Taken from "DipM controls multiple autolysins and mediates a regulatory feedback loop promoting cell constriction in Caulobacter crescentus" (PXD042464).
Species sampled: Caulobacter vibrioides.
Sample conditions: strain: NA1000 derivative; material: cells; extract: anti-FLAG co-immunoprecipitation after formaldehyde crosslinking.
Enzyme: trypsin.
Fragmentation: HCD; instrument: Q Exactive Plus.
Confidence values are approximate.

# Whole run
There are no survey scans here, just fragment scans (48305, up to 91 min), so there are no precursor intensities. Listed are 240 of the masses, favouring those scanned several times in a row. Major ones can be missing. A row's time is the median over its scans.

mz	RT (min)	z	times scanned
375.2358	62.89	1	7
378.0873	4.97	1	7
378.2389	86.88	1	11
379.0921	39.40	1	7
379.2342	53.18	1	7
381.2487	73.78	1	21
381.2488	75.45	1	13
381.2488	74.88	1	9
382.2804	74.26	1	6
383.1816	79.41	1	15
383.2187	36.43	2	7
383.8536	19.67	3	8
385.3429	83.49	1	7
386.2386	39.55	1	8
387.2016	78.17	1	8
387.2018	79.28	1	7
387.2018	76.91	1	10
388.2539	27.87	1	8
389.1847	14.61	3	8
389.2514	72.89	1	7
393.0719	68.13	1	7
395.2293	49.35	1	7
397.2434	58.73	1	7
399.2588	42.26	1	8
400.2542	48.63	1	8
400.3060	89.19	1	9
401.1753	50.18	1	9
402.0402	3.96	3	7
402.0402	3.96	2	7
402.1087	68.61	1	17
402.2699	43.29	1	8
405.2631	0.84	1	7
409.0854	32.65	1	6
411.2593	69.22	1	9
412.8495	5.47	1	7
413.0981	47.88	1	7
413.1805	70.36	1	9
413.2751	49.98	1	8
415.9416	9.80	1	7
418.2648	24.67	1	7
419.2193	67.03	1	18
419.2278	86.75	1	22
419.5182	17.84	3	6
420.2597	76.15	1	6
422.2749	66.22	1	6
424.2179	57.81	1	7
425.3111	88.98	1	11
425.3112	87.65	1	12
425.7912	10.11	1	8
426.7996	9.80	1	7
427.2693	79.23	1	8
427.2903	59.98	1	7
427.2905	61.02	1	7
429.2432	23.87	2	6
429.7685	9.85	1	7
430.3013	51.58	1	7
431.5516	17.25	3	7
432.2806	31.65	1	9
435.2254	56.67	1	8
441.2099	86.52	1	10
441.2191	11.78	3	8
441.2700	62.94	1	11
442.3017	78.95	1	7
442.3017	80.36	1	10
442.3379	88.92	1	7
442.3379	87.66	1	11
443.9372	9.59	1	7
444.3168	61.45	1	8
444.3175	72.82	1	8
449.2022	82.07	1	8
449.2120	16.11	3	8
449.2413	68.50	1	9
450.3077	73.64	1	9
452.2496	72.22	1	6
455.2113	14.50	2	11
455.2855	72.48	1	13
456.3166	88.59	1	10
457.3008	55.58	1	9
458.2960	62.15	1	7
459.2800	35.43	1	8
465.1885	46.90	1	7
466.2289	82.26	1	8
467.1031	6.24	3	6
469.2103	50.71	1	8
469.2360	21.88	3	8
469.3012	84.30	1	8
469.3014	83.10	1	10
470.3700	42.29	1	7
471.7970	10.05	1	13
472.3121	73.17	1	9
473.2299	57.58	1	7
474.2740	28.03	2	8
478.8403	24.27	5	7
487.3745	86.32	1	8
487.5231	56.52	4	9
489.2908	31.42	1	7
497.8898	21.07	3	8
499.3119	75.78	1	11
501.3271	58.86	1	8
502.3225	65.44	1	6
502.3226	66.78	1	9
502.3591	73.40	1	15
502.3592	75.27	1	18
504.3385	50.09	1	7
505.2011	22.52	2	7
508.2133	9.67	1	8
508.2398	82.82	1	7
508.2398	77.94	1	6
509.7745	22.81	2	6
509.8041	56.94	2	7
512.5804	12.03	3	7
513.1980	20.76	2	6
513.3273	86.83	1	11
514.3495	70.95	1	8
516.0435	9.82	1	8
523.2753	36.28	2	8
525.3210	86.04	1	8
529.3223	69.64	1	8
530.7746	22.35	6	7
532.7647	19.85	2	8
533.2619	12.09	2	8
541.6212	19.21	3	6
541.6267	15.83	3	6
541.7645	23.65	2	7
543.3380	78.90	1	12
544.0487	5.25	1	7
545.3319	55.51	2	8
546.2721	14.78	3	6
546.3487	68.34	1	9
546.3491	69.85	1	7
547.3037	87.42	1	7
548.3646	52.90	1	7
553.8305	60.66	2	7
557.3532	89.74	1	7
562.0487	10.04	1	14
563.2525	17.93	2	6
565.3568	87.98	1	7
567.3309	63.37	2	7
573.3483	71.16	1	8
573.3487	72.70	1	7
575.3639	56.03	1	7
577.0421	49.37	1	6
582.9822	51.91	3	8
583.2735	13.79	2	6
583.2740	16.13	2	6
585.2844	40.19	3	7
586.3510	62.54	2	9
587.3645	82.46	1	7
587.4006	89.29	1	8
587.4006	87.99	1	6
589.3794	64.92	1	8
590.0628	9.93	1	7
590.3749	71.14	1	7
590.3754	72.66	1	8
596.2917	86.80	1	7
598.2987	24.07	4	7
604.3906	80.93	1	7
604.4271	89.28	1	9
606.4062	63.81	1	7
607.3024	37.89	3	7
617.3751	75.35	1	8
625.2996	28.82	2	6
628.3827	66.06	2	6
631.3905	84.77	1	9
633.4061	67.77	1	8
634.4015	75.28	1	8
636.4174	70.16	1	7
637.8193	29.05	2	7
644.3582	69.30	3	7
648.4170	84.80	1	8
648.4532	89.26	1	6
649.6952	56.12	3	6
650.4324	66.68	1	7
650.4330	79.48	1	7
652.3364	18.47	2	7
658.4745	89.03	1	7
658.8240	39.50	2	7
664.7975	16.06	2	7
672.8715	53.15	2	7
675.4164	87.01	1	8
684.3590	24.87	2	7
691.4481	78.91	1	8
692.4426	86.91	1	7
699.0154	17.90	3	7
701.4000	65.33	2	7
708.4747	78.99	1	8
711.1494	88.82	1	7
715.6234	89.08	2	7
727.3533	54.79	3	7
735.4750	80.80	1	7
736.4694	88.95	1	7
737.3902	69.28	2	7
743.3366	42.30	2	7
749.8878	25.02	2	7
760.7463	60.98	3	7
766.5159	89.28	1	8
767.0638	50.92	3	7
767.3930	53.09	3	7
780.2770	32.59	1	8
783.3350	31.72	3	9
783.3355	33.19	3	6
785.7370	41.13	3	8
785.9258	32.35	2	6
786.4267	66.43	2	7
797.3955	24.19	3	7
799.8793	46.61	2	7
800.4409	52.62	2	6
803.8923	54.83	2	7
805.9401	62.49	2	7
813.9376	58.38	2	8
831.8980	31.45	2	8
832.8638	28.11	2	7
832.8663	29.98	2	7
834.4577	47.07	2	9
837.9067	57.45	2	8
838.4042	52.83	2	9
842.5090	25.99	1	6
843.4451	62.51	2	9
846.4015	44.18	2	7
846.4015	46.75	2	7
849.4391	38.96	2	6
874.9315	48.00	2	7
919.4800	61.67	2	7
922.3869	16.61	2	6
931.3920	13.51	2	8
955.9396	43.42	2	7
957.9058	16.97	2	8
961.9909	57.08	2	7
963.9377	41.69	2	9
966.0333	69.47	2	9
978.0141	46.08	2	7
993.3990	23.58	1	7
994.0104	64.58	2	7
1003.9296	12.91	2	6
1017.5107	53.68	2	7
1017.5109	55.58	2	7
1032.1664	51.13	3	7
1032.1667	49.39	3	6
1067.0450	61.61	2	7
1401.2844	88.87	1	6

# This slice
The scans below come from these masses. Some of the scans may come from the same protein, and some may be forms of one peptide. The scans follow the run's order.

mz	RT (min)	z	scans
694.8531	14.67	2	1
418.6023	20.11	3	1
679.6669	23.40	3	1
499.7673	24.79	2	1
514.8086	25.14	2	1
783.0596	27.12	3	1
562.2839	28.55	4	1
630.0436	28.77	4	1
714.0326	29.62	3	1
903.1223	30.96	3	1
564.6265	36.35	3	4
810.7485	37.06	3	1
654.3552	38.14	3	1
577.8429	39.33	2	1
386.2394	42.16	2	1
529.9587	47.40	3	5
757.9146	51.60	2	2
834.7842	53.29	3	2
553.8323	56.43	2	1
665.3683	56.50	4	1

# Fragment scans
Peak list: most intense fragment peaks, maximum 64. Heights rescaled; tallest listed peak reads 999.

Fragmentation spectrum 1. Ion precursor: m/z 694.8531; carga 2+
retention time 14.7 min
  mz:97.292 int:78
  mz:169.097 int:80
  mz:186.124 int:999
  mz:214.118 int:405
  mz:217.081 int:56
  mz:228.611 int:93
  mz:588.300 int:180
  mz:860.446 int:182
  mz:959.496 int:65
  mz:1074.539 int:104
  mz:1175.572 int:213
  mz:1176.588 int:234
Proposed sequence: NVTDVDDKINQK (90%)
Marked peaks: 186.124 a2 | 214.118 b2 | 860.446 y7 | 588.300 y10++ | 1074.539 y9 | 217.081 int TD

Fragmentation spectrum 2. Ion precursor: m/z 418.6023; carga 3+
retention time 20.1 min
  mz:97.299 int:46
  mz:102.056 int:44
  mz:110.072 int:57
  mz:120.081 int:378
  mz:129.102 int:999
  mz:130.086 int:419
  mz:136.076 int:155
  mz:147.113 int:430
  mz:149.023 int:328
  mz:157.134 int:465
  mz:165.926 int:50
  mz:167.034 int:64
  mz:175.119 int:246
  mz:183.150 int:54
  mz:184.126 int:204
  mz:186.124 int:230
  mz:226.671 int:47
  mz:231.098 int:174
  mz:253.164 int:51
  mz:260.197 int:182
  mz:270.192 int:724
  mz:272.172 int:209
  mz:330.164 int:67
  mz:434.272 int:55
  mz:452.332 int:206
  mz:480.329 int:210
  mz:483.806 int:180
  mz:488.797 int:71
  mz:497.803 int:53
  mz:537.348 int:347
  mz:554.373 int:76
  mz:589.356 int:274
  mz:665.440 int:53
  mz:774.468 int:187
Proposed sequence: RIPIGKTEVLK (99%)
Marked peaks: 129.102 y1-H2O | 270.192 b2 | 147.113 y1 | 130.086 y1-NH3 | 537.348 b5 | 589.356 y5 | 175.119 b3-H2O++ | 186.124 int GK | 480.329 b4 | 452.332 a4 | 184.126 b3++ | 774.468 y7 | 260.197 y2 | 483.806 y9-H2O++ | 231.098 int TE | 488.797 b9-H2O++ | 330.164 int TEV | 497.803 b9++ | 665.440 b6 | 253.164 b2-NH3 | 102.056 immonium E

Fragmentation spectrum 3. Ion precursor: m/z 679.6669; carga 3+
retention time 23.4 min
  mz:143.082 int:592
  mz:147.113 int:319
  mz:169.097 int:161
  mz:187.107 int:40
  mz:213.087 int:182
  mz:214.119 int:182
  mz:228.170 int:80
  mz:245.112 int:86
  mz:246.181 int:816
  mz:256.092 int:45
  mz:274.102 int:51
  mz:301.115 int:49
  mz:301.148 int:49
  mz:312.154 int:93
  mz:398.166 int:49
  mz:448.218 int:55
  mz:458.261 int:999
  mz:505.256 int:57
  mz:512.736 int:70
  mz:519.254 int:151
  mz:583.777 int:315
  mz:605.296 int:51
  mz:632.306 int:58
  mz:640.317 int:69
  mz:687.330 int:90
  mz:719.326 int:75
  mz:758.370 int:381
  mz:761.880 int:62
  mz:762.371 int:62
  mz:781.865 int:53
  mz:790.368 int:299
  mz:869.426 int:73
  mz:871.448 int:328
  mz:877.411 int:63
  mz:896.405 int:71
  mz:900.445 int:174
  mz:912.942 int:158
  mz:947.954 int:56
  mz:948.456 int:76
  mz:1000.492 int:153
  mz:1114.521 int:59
Proposed sequence: AAASDVKDAAHEIANDPDVK (99%)
Marked peaks: 458.261 y4 | 246.181 y2 | 143.082 b2 | 758.370 b8 | 871.448 y8 | 147.113 y1 | 583.777 b12++ | 790.368 b16++ | 214.119 b3 | 213.087 int DP | 900.445 b10 | 1000.492 y9 | 519.254 b11++ | 312.154 int PDV | 687.330 y6 | 228.170 y2-H2O | 948.456 y18++ isotope | 896.405 b18++ | 640.317 b13++ | 761.880 y14++ | 632.306 y18+++ | 947.954 y18++ | 781.865 b16-NH3++ | 274.102 int ASD | 301.148 b4 | 301.115 int AND | 398.166 b5-H2O | 256.092 int ASD-H2O

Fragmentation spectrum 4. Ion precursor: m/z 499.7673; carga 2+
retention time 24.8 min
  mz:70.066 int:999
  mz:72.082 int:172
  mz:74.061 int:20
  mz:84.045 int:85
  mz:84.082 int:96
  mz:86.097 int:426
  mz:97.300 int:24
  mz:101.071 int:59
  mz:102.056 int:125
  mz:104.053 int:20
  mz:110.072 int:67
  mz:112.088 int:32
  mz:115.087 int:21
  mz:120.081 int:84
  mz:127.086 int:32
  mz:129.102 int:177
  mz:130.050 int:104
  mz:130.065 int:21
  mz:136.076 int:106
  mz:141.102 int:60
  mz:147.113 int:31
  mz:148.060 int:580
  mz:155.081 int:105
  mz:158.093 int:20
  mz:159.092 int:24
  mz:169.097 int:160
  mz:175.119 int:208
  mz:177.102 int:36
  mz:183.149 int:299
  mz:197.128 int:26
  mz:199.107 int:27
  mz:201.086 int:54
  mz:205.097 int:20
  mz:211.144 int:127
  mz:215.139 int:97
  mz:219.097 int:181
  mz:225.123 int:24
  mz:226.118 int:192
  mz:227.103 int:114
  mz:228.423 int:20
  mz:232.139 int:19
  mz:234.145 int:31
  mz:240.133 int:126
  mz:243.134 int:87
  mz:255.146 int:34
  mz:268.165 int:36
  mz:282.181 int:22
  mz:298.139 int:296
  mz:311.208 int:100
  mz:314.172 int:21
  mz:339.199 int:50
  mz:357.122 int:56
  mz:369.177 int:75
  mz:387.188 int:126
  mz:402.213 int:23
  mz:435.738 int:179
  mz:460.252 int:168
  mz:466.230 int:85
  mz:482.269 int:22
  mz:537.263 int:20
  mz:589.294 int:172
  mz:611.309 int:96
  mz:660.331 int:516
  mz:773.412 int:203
Proposed sequence: AGPLAEGLDR (99%)
Marked peaks: 70.066 immonium P | 660.331 y6 | 86.097 immonium L/I | 183.149 int PL-CO | 175.119 y1 | 773.412 y7 | 226.118 b3 | 435.738 y8++ | 589.294 y5 | 460.252 y4 | 211.144 int PL | 102.056 immonium E | 155.081 int GP | 311.208 a4 | 84.045 immonium E-H2O | 101.071 a2 | 201.086 int AE | 339.199 b4 | 268.165 int GPL | 127.086 int GP-CO | 112.088 immonium R-NH3 | 282.181 int PLA | 314.172 int LAE | 158.093 y1-NH3

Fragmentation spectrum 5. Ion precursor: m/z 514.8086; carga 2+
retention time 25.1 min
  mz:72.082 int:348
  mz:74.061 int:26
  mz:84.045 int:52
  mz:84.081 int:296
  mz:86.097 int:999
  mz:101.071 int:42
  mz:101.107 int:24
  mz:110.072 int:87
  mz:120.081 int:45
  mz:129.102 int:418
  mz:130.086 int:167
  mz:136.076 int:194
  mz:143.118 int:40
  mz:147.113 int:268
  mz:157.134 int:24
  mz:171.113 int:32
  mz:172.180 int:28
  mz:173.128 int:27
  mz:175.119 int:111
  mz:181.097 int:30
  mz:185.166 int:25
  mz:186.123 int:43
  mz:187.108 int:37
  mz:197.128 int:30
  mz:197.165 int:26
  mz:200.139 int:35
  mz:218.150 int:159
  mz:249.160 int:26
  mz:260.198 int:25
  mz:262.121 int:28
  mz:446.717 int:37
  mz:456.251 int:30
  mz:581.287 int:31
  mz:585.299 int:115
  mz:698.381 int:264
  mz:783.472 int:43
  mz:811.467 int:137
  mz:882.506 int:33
Proposed sequence: ARLDEIIAK (99%)
Marked peaks: 86.097 immonium L/I | 129.102 y1-H2O | 84.081 immonium K-NH3 | 147.113 y1 | 698.381 b6 | 130.086 y1-NH3 | 218.150 y2 | 811.467 b7 | 585.299 b5 | 84.045 immonium E-H2O | 783.472 a7 | 200.139 y2-H2O | 882.506 b8 | 456.251 b4 | 101.107 immonium K

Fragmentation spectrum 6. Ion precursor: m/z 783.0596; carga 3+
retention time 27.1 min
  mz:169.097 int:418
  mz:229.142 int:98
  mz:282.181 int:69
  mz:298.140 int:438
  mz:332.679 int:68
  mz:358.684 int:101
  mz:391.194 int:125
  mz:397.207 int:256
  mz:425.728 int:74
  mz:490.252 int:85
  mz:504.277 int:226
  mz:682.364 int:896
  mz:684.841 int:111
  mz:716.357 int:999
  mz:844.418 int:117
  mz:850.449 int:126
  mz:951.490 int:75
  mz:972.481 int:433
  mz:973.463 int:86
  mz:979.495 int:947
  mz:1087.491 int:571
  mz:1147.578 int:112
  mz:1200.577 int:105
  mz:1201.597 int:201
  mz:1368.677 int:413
Proposed sequence: VRGGPSQPAEPALDGAQPDIERS (90%)
Marked peaks: 716.357 y6 | 979.495 b10 | 682.364 b7 | 1087.491 y10 | 298.140 int PAE | 972.481 y9 | 169.097 int PA | 1368.677 y13 | 397.207 int PALD | 504.277 y4 | 850.449 b9 | 391.194 y3 | 844.418 y7 | 1147.578 b12 | 684.841 y13++ | 1200.577 y11 | 358.684 y6++ | 490.252 b10++ | 425.728 b9++ | 282.181 int PAL | 332.679 b7-H2O++

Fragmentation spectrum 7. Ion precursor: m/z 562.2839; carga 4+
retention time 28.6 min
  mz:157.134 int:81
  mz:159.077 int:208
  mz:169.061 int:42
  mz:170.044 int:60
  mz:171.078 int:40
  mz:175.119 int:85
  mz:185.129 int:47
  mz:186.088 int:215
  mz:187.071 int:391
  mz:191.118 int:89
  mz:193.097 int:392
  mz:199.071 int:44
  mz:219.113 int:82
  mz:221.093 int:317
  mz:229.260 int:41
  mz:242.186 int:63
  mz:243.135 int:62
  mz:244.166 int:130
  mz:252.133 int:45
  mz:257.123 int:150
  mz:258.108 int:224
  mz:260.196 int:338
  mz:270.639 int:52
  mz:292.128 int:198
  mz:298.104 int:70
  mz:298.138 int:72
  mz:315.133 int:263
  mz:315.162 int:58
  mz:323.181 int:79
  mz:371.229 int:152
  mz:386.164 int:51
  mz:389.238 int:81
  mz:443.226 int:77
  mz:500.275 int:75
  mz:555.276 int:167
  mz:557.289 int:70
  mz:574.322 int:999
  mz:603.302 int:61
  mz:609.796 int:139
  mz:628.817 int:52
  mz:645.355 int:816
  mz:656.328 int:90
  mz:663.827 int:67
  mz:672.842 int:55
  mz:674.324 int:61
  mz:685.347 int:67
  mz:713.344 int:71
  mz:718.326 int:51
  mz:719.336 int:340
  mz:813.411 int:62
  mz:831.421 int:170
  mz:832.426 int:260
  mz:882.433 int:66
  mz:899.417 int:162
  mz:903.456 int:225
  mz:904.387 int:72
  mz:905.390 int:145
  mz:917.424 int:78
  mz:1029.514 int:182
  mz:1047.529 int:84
Proposed sequence: ESVKETGADLKDAAGEAGQELK (90%)
Marked peaks: 574.322 y5 | 645.355 y6 | 187.071 int AD | 260.196 y2 | 258.108 int QE | 186.088 int GQ | 159.077 int TG | 831.421 y8 | 555.276 b5-H2O | 899.417 b9-H2O | 371.229 y3-H2O | 257.123 int AGQ | 656.328 b6-H2O | 389.238 y3 | 323.181 y6++ | 917.424 b9 | 443.226 y9-NH3++ | 500.275 y4-NH3 | 298.138 b3-H2O | 713.344 b7-H2O | 557.289 y5-NH3 | 663.827 b13-H2O++ | 242.186 y2-H2O | 813.411 y8-H2O | 243.135 int EL | 674.324 b6 | 672.842 b13++ | 386.164 int EAGQ | 199.071 b2-H2O
Likely also present: GYALC(cam)DVTPK, charge 2, m/z 562.28; its peaks: 221.093 b2 | 244.166 y2 | 292.128 b3 | 719.336 y6 | 832.426 y7 | 903.456 y8

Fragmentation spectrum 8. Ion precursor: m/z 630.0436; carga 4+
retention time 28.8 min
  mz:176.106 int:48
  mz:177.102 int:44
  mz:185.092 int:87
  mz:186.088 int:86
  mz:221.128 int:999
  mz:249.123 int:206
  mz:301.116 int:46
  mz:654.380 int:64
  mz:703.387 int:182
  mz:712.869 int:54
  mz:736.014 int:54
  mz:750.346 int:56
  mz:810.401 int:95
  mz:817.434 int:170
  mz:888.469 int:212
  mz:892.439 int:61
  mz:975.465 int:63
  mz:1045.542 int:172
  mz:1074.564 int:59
Proposed sequence: TFAGGADDYMTKPFHKDEM(ox)IAR (55%); alternatively another sequence or form (45%)
Marked peaks: 221.128 a2 | 249.123 b2 | 810.401 y13++ | 186.088 int AGG | 750.346 y6 | 301.116 int GGAD
Likely also present: SPSVANPNVAFR, charge 2, m/z 629.83; its peaks: 185.092 b2 | 703.387 y6 | 817.434 y7 | 888.469 y8 | 1074.564 y10

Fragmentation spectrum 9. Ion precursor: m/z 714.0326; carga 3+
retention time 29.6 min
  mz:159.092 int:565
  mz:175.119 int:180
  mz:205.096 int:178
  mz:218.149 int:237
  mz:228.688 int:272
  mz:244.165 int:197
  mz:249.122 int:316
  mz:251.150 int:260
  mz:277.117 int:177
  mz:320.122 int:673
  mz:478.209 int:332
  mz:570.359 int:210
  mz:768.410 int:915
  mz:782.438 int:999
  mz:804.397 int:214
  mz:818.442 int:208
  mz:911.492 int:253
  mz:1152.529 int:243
Proposed sequence: FGDWVGKGPNGKDPDVGPVAK (90%)
Marked peaks: 782.438 y8 | 768.410 y16++ | 320.122 b3 | 159.092 immonium W | 218.149 y2 | 570.359 y6 | 205.096 b2

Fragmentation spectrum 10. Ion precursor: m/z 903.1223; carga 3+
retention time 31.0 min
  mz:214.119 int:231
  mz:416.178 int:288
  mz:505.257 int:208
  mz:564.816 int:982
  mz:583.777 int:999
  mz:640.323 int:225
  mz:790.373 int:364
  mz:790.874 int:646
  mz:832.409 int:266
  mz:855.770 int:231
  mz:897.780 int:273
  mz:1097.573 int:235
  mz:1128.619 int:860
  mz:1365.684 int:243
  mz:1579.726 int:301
Relative to scan 3, this peptide measures about 670.37 Da heavier. Recurring here: scan 3's b3, b12++, b13++ and b16++. Shifted by that mass, divided by the ion's charge: scan 3's y4 to 1128.619 (y11 here), y18+++ to 855.770 (y25+++ here).
Proposed sequence: AAASDVKDAAHEIANDPDVKEAGTAIK (60%); alternatively another sequence or form (40%)
Marked peaks: 583.777 b12++ | 564.816 y11++ | 1128.619 y11 | 790.874 b16++ isotope | 790.373 b16++ | 1579.726 b16 | 416.178 b5 | 214.119 b3 | 855.770 y25+++ | 640.323 b13++

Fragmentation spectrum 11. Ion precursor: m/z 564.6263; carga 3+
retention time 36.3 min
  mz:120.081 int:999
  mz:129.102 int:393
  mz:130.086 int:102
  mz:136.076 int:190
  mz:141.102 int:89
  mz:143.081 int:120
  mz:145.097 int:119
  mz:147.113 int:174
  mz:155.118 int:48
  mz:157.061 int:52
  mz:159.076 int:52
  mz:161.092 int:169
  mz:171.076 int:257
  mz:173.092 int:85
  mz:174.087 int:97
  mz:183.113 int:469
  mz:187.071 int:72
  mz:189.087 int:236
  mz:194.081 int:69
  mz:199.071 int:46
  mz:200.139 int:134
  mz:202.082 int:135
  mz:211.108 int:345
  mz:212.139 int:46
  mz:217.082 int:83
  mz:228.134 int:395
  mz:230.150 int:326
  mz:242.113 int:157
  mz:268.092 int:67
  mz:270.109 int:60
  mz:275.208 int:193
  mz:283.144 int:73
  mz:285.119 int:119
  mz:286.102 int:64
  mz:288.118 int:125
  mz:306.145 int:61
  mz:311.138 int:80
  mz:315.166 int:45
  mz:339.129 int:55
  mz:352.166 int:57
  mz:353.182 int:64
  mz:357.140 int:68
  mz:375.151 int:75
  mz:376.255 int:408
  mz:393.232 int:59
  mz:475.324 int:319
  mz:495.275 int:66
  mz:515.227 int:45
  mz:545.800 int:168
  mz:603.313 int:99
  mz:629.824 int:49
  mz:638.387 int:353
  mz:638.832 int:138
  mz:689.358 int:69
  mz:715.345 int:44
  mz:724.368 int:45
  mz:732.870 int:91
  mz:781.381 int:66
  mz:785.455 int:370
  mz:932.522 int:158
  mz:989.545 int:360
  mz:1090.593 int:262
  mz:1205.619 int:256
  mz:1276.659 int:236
Proposed sequence: LNSTADTGFFYVTKK (99%)
Marked peaks: 120.081 immonium F | 376.255 y3 | 228.134 b2 | 129.102 y1-H2O | 785.455 y6 | 989.545 y8 | 638.387 y5 | 211.108 b2-NH3 | 230.150 int TK | 475.324 y4 | 1090.593 y9 | 171.076 int ST-H2O | 1205.619 y10 | 1276.659 y11 | 189.087 int ST | 275.208 y2 | 136.076 immonium Y | 147.113 y1 | 161.092 int ST-CO | 545.800 y9++ | 932.522 y7 | 638.832 y11++ | 202.082 int NS | 200.139 a2 | 288.118 int TAD | 145.097 int TA-CO | 130.086 y1-NH3 | 603.313 y10++ | 174.087 int NS-CO | 732.870 y13++ | 173.092 int TA | 217.082 int DT | 311.138 int FY | 375.151 int STAD | 283.144 int FY-CO | 187.071 int AD | 689.358 y12++ | 495.275 y8++ | 781.381 y14-NH3++ | 306.145 int TGF | 270.109 int TAD-H2O | 393.232 y6++ | 352.166 int GFF | 159.076 int TG | 629.824 y11-H2O++ | 212.139 int TK-H2O | 199.071 int DT-H2O | 515.227 int GFFY | 315.166 b3

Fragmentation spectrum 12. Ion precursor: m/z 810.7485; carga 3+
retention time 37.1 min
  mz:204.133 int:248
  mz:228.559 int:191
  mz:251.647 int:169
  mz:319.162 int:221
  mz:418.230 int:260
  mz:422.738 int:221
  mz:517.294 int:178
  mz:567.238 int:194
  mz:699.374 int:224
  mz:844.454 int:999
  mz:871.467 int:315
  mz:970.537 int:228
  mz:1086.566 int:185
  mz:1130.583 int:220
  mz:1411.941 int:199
Proposed sequence: GRTEGVVTAVDNTTGQPMVVVDGK (90%)
Marked peaks: 844.454 y8 | 871.467 b9 | 418.230 y4 | 204.133 y2 | 970.537 b10 | 699.374 b7 | 422.738 y8++ | 319.162 y3 | 1130.583 y11 | 517.294 y5

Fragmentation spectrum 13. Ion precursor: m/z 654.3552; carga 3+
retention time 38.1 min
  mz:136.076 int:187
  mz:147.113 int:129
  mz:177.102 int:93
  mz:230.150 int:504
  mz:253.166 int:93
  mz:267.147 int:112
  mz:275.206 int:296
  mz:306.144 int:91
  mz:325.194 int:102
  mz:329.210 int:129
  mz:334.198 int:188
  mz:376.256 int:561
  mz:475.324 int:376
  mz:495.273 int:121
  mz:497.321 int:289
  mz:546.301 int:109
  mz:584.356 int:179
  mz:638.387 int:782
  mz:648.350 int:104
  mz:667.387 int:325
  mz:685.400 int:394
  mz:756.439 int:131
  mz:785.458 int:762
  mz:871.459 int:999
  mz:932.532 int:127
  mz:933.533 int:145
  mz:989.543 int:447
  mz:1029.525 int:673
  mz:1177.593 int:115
Compared with scan 11, this peptide measures about 269.19 Da heavier. Shared peaks include scan 11's y2, y3, y4, y5, y6, y7, y8 and y8++. Moved by the same mass: that scan's b2 to 497.321 (b4 here), b3 to 584.356 (b5 here).
Proposed sequence: IRLNSTADTGFFYVTKK (99%)
Marked peaks: 871.459 b8 | 638.387 y5 | 785.458 y6 | 1029.525 b10 | 376.256 y3 | 230.150 int TK | 989.543 y8 | 685.400 b6 | 475.324 y4 | 667.387 b6-H2O | 275.206 y2 | 497.321 b4 | 334.198 b6-H2O++ | 136.076 immonium Y | 584.356 b5 | 933.533 y7 isotope | 756.439 b7 | 147.113 y1 | 932.532 y7 | 495.273 y8++ | 648.350 precursor-H2O+++ | 253.166 b2-NH3 | 306.144 int TGF

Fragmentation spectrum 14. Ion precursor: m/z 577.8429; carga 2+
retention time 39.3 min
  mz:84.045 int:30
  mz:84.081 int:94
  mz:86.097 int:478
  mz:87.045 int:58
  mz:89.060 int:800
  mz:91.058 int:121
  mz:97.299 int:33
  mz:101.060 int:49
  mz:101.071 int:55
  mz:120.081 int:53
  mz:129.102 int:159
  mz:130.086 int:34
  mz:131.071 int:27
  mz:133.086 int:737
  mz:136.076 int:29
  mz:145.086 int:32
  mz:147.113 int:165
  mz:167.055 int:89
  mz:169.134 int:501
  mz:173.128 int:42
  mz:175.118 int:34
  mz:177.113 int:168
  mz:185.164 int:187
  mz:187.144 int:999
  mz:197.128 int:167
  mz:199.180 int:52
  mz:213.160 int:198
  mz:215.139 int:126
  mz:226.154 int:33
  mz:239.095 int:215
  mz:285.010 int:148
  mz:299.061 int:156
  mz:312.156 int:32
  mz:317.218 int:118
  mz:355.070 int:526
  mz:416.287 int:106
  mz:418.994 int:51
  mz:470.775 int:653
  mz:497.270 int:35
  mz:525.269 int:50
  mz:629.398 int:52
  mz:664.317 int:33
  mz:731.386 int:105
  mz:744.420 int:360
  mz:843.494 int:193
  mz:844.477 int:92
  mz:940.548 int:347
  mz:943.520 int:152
Proposed sequence: TIPVDNVVGIK (99%)
Marked peaks: 187.144 a2 | 470.775 y9++ | 86.097 immonium L/I | 744.420 y7 | 940.548 y9 | 843.494 y8 | 197.128 b2-H2O | 147.113 y1 | 129.102 y1-H2O | 215.139 b2 | 317.218 y3 | 416.287 y4 | 84.081 immonium K-NH3 | 629.398 y6 | 525.269 int PVDNV | 130.086 y1-NH3 | 312.156 int PVD

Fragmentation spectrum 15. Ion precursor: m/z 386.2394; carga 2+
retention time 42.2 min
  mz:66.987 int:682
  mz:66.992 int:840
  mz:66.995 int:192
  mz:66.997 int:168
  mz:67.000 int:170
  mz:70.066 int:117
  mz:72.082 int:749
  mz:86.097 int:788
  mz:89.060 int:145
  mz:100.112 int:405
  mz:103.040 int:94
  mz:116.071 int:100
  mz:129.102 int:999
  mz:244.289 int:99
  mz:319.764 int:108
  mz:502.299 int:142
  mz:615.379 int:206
Proposed sequence: GVLDVLR (60%); alternatively another sequence or form (40%)
Marked peaks: 129.102 a2 | 86.097 immonium L/I | 72.082 immonium V | 615.379 y5 | 502.299 y4

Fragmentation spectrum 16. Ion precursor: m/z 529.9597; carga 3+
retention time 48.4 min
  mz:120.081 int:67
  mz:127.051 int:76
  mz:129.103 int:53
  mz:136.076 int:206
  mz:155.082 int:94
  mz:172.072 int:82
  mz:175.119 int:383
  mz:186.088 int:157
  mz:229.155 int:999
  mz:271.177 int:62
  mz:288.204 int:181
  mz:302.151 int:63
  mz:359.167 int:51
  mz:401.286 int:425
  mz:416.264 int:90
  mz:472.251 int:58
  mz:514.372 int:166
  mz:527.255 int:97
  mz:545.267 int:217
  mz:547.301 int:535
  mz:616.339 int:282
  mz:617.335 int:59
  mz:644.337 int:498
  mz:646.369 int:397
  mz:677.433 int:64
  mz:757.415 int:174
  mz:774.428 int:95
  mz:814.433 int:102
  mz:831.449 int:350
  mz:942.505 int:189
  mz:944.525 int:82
Proposed sequence: SRDVSVLGQVMQLR (99%)
Marked peaks: 547.301 y4 | 644.337 b6 | 646.369 y5 | 175.119 y1 | 831.449 y7 | 616.339 a6 | 545.267 b5 | 942.505 b9 | 288.204 y2 | 757.415 b7 | 186.088 int GQ | 814.433 b8 | 527.255 b5-H2O | 774.428 y6 | 416.264 y3 | 944.525 y8 | 271.177 y2-NH3 | 359.167 b3

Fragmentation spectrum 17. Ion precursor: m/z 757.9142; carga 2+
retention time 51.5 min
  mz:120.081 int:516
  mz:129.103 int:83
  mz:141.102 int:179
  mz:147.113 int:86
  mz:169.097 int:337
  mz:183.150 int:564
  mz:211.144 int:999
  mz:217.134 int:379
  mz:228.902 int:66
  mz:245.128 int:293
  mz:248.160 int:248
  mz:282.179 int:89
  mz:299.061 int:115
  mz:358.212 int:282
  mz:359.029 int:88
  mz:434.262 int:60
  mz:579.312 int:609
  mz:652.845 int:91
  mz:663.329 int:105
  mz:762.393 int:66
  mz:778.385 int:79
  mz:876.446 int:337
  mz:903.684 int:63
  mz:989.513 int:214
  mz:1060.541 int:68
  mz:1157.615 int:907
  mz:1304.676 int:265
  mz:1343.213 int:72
Proposed sequence: MIGM(ox)IQTRPLPGGK (45%); alternatively another sequence or form (55%)
Marked peaks: 1157.615 b10 | 579.312 b10++ | 217.134 a2 | 358.212 y4 | 147.113 y1 | 129.103 y1-H2O

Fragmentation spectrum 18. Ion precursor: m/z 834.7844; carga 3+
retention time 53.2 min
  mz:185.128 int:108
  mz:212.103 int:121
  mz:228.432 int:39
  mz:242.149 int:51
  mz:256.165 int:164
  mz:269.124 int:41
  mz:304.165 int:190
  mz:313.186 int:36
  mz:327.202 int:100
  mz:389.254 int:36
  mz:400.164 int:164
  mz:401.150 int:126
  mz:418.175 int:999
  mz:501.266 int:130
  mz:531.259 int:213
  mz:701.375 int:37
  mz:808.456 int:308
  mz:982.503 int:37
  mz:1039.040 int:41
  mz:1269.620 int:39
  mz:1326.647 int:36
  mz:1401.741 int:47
Proposed sequence: AIAAVADTFGALPARPGDPPLPGAEK (90%)
Marked peaks: 808.456 y8 | 256.165 b3 | 501.266 y5 | 185.128 b2 | 327.202 b4 | 242.149 int AAV | 1401.741 y14 | 1039.040 y21++ | 701.375 y14++ | 313.186 int AAVA

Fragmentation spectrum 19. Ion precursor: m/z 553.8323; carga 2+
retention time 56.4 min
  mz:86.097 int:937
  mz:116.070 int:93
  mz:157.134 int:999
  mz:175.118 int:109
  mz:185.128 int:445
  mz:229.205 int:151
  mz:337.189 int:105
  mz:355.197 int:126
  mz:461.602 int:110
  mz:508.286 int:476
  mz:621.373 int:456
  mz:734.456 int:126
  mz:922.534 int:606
Proposed sequence: ALSTLLAYVR (99%)
Marked peaks: 157.134 a2 | 86.097 immonium L/I | 922.534 y8 | 508.286 y4 | 621.373 y5 | 185.128 b2 | 355.197 b4-H2O | 734.456 y6 | 175.118 y1

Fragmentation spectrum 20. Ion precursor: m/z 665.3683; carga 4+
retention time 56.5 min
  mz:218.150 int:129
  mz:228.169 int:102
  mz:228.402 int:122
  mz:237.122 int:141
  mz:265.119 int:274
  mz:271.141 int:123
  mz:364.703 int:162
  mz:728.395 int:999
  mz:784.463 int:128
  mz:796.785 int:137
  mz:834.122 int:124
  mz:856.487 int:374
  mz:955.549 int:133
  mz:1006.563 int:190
Proposed sequence: AAQTYLADEKSWLLLVKPEAAAAAK (90%)
Marked peaks: 728.395 y8 | 856.487 y9 | 265.119 int TY | 364.703 y8++ | 237.122 int TY-CO | 796.785 y22+++ | 955.549 y10 | 218.150 y2 | 784.463 y15++ | 271.141 b3 | 228.169 int VK

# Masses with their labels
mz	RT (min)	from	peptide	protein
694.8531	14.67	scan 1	NVTDVDDKINQK	cysS
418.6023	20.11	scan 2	RIPIGKTEVLK	Peptidase, M16 family (A0A0H3CCX1)
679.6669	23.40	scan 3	AAASDVKDAAHEIANDPDVK	Conserved cell surface protein (A0A0H3C471)
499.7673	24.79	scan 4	AGPLAEGLDR	popA
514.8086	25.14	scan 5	ARLDEIIAK	Type I restriction-modification system restriction subunit (A0A0H3C5A5)
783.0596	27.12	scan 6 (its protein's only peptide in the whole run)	VRGGPSQPAEPALDGAQPDIERS	corC (rests on one peptide)
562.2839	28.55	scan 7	ESVKETGADLKDAAGEAGQELK	Conserved cell surface protein (A0A0H3C471)
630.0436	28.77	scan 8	TFAGGADDYMTKPFHKDEM(ox)IAR (uncertain)	ctrA, if the peptide is right
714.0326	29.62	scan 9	FGDWVGKGPNGKDPDVGPVAK	Peptidase, M16 family (A0A0H3CCX1)
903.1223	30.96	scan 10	AAASDVKDAAHEIANDPDVKEAGTAIK (uncertain)	Conserved cell surface protein (A0A0H3C471), if the peptide is right
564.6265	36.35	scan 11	LNSTADTGFFYVTKK	rpmG
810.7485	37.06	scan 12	GRTEGVVTAVDNTTGQPMVVVDGK	flgD
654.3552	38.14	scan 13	IRLNSTADTGFFYVTKK	rpmG
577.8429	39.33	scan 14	TIPVDNVVGIK	flgD
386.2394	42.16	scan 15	GVLDVLR (uncertain)	Type I restriction-modification system restriction subunit (A0A0H3C5A5), if the peptide is right
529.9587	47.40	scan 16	SRDVSVLGQVMQLR	Peptidase, M16 family (A0A0H3CCX1)
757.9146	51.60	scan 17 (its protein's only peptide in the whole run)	MIGM(ox)IQTRPLPGGK (only a guess)	Lon endopeptidase-related protein (A0A0H3C586), if the peptide is right (rests on one peptide)
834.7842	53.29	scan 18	AIAAVADTFGALPARPGDPPLPGAEK	Peptidase, M16 family (A0A0H3CCX1)
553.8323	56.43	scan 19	ALSTLLAYVR	Aminoacyl-histidine dipeptidase (A0A0H3CE08)
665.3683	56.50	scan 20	AAQTYLADEKSWLLLVKPEAAAAAK	Peptidase, M16 family (A0A0H3CCX1)

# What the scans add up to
- Scans 2, 9, 16, 18 and 20: 5 peptides of Peptidase, M16 family (CCNA_02721, A0A0H3CCX1). These scans cover residues 235-245, 286-306, 752-777, 817-830 and 952-976 of its 976 residues.
- Scans 3 and 7: 2 peptides of Conserved cell surface protein (CCNA_00282, A0A0H3C471). These scans cover residues 36-55 and 63-84 of its 110 residues. Scan 10 may belong here too.
- Scans 11 and 13: 2 peptides of Large ribosomal subunit protein bL33 (rpmG, B8GZL9). These scans cover residues 9-25 of its 55 residues.
- Scans 12 and 14: 2 peptides of Basal-body rod modification protein FlgD (flgD, A0A0H3C6U8). These scans cover residues 189-223 of its 227 residues.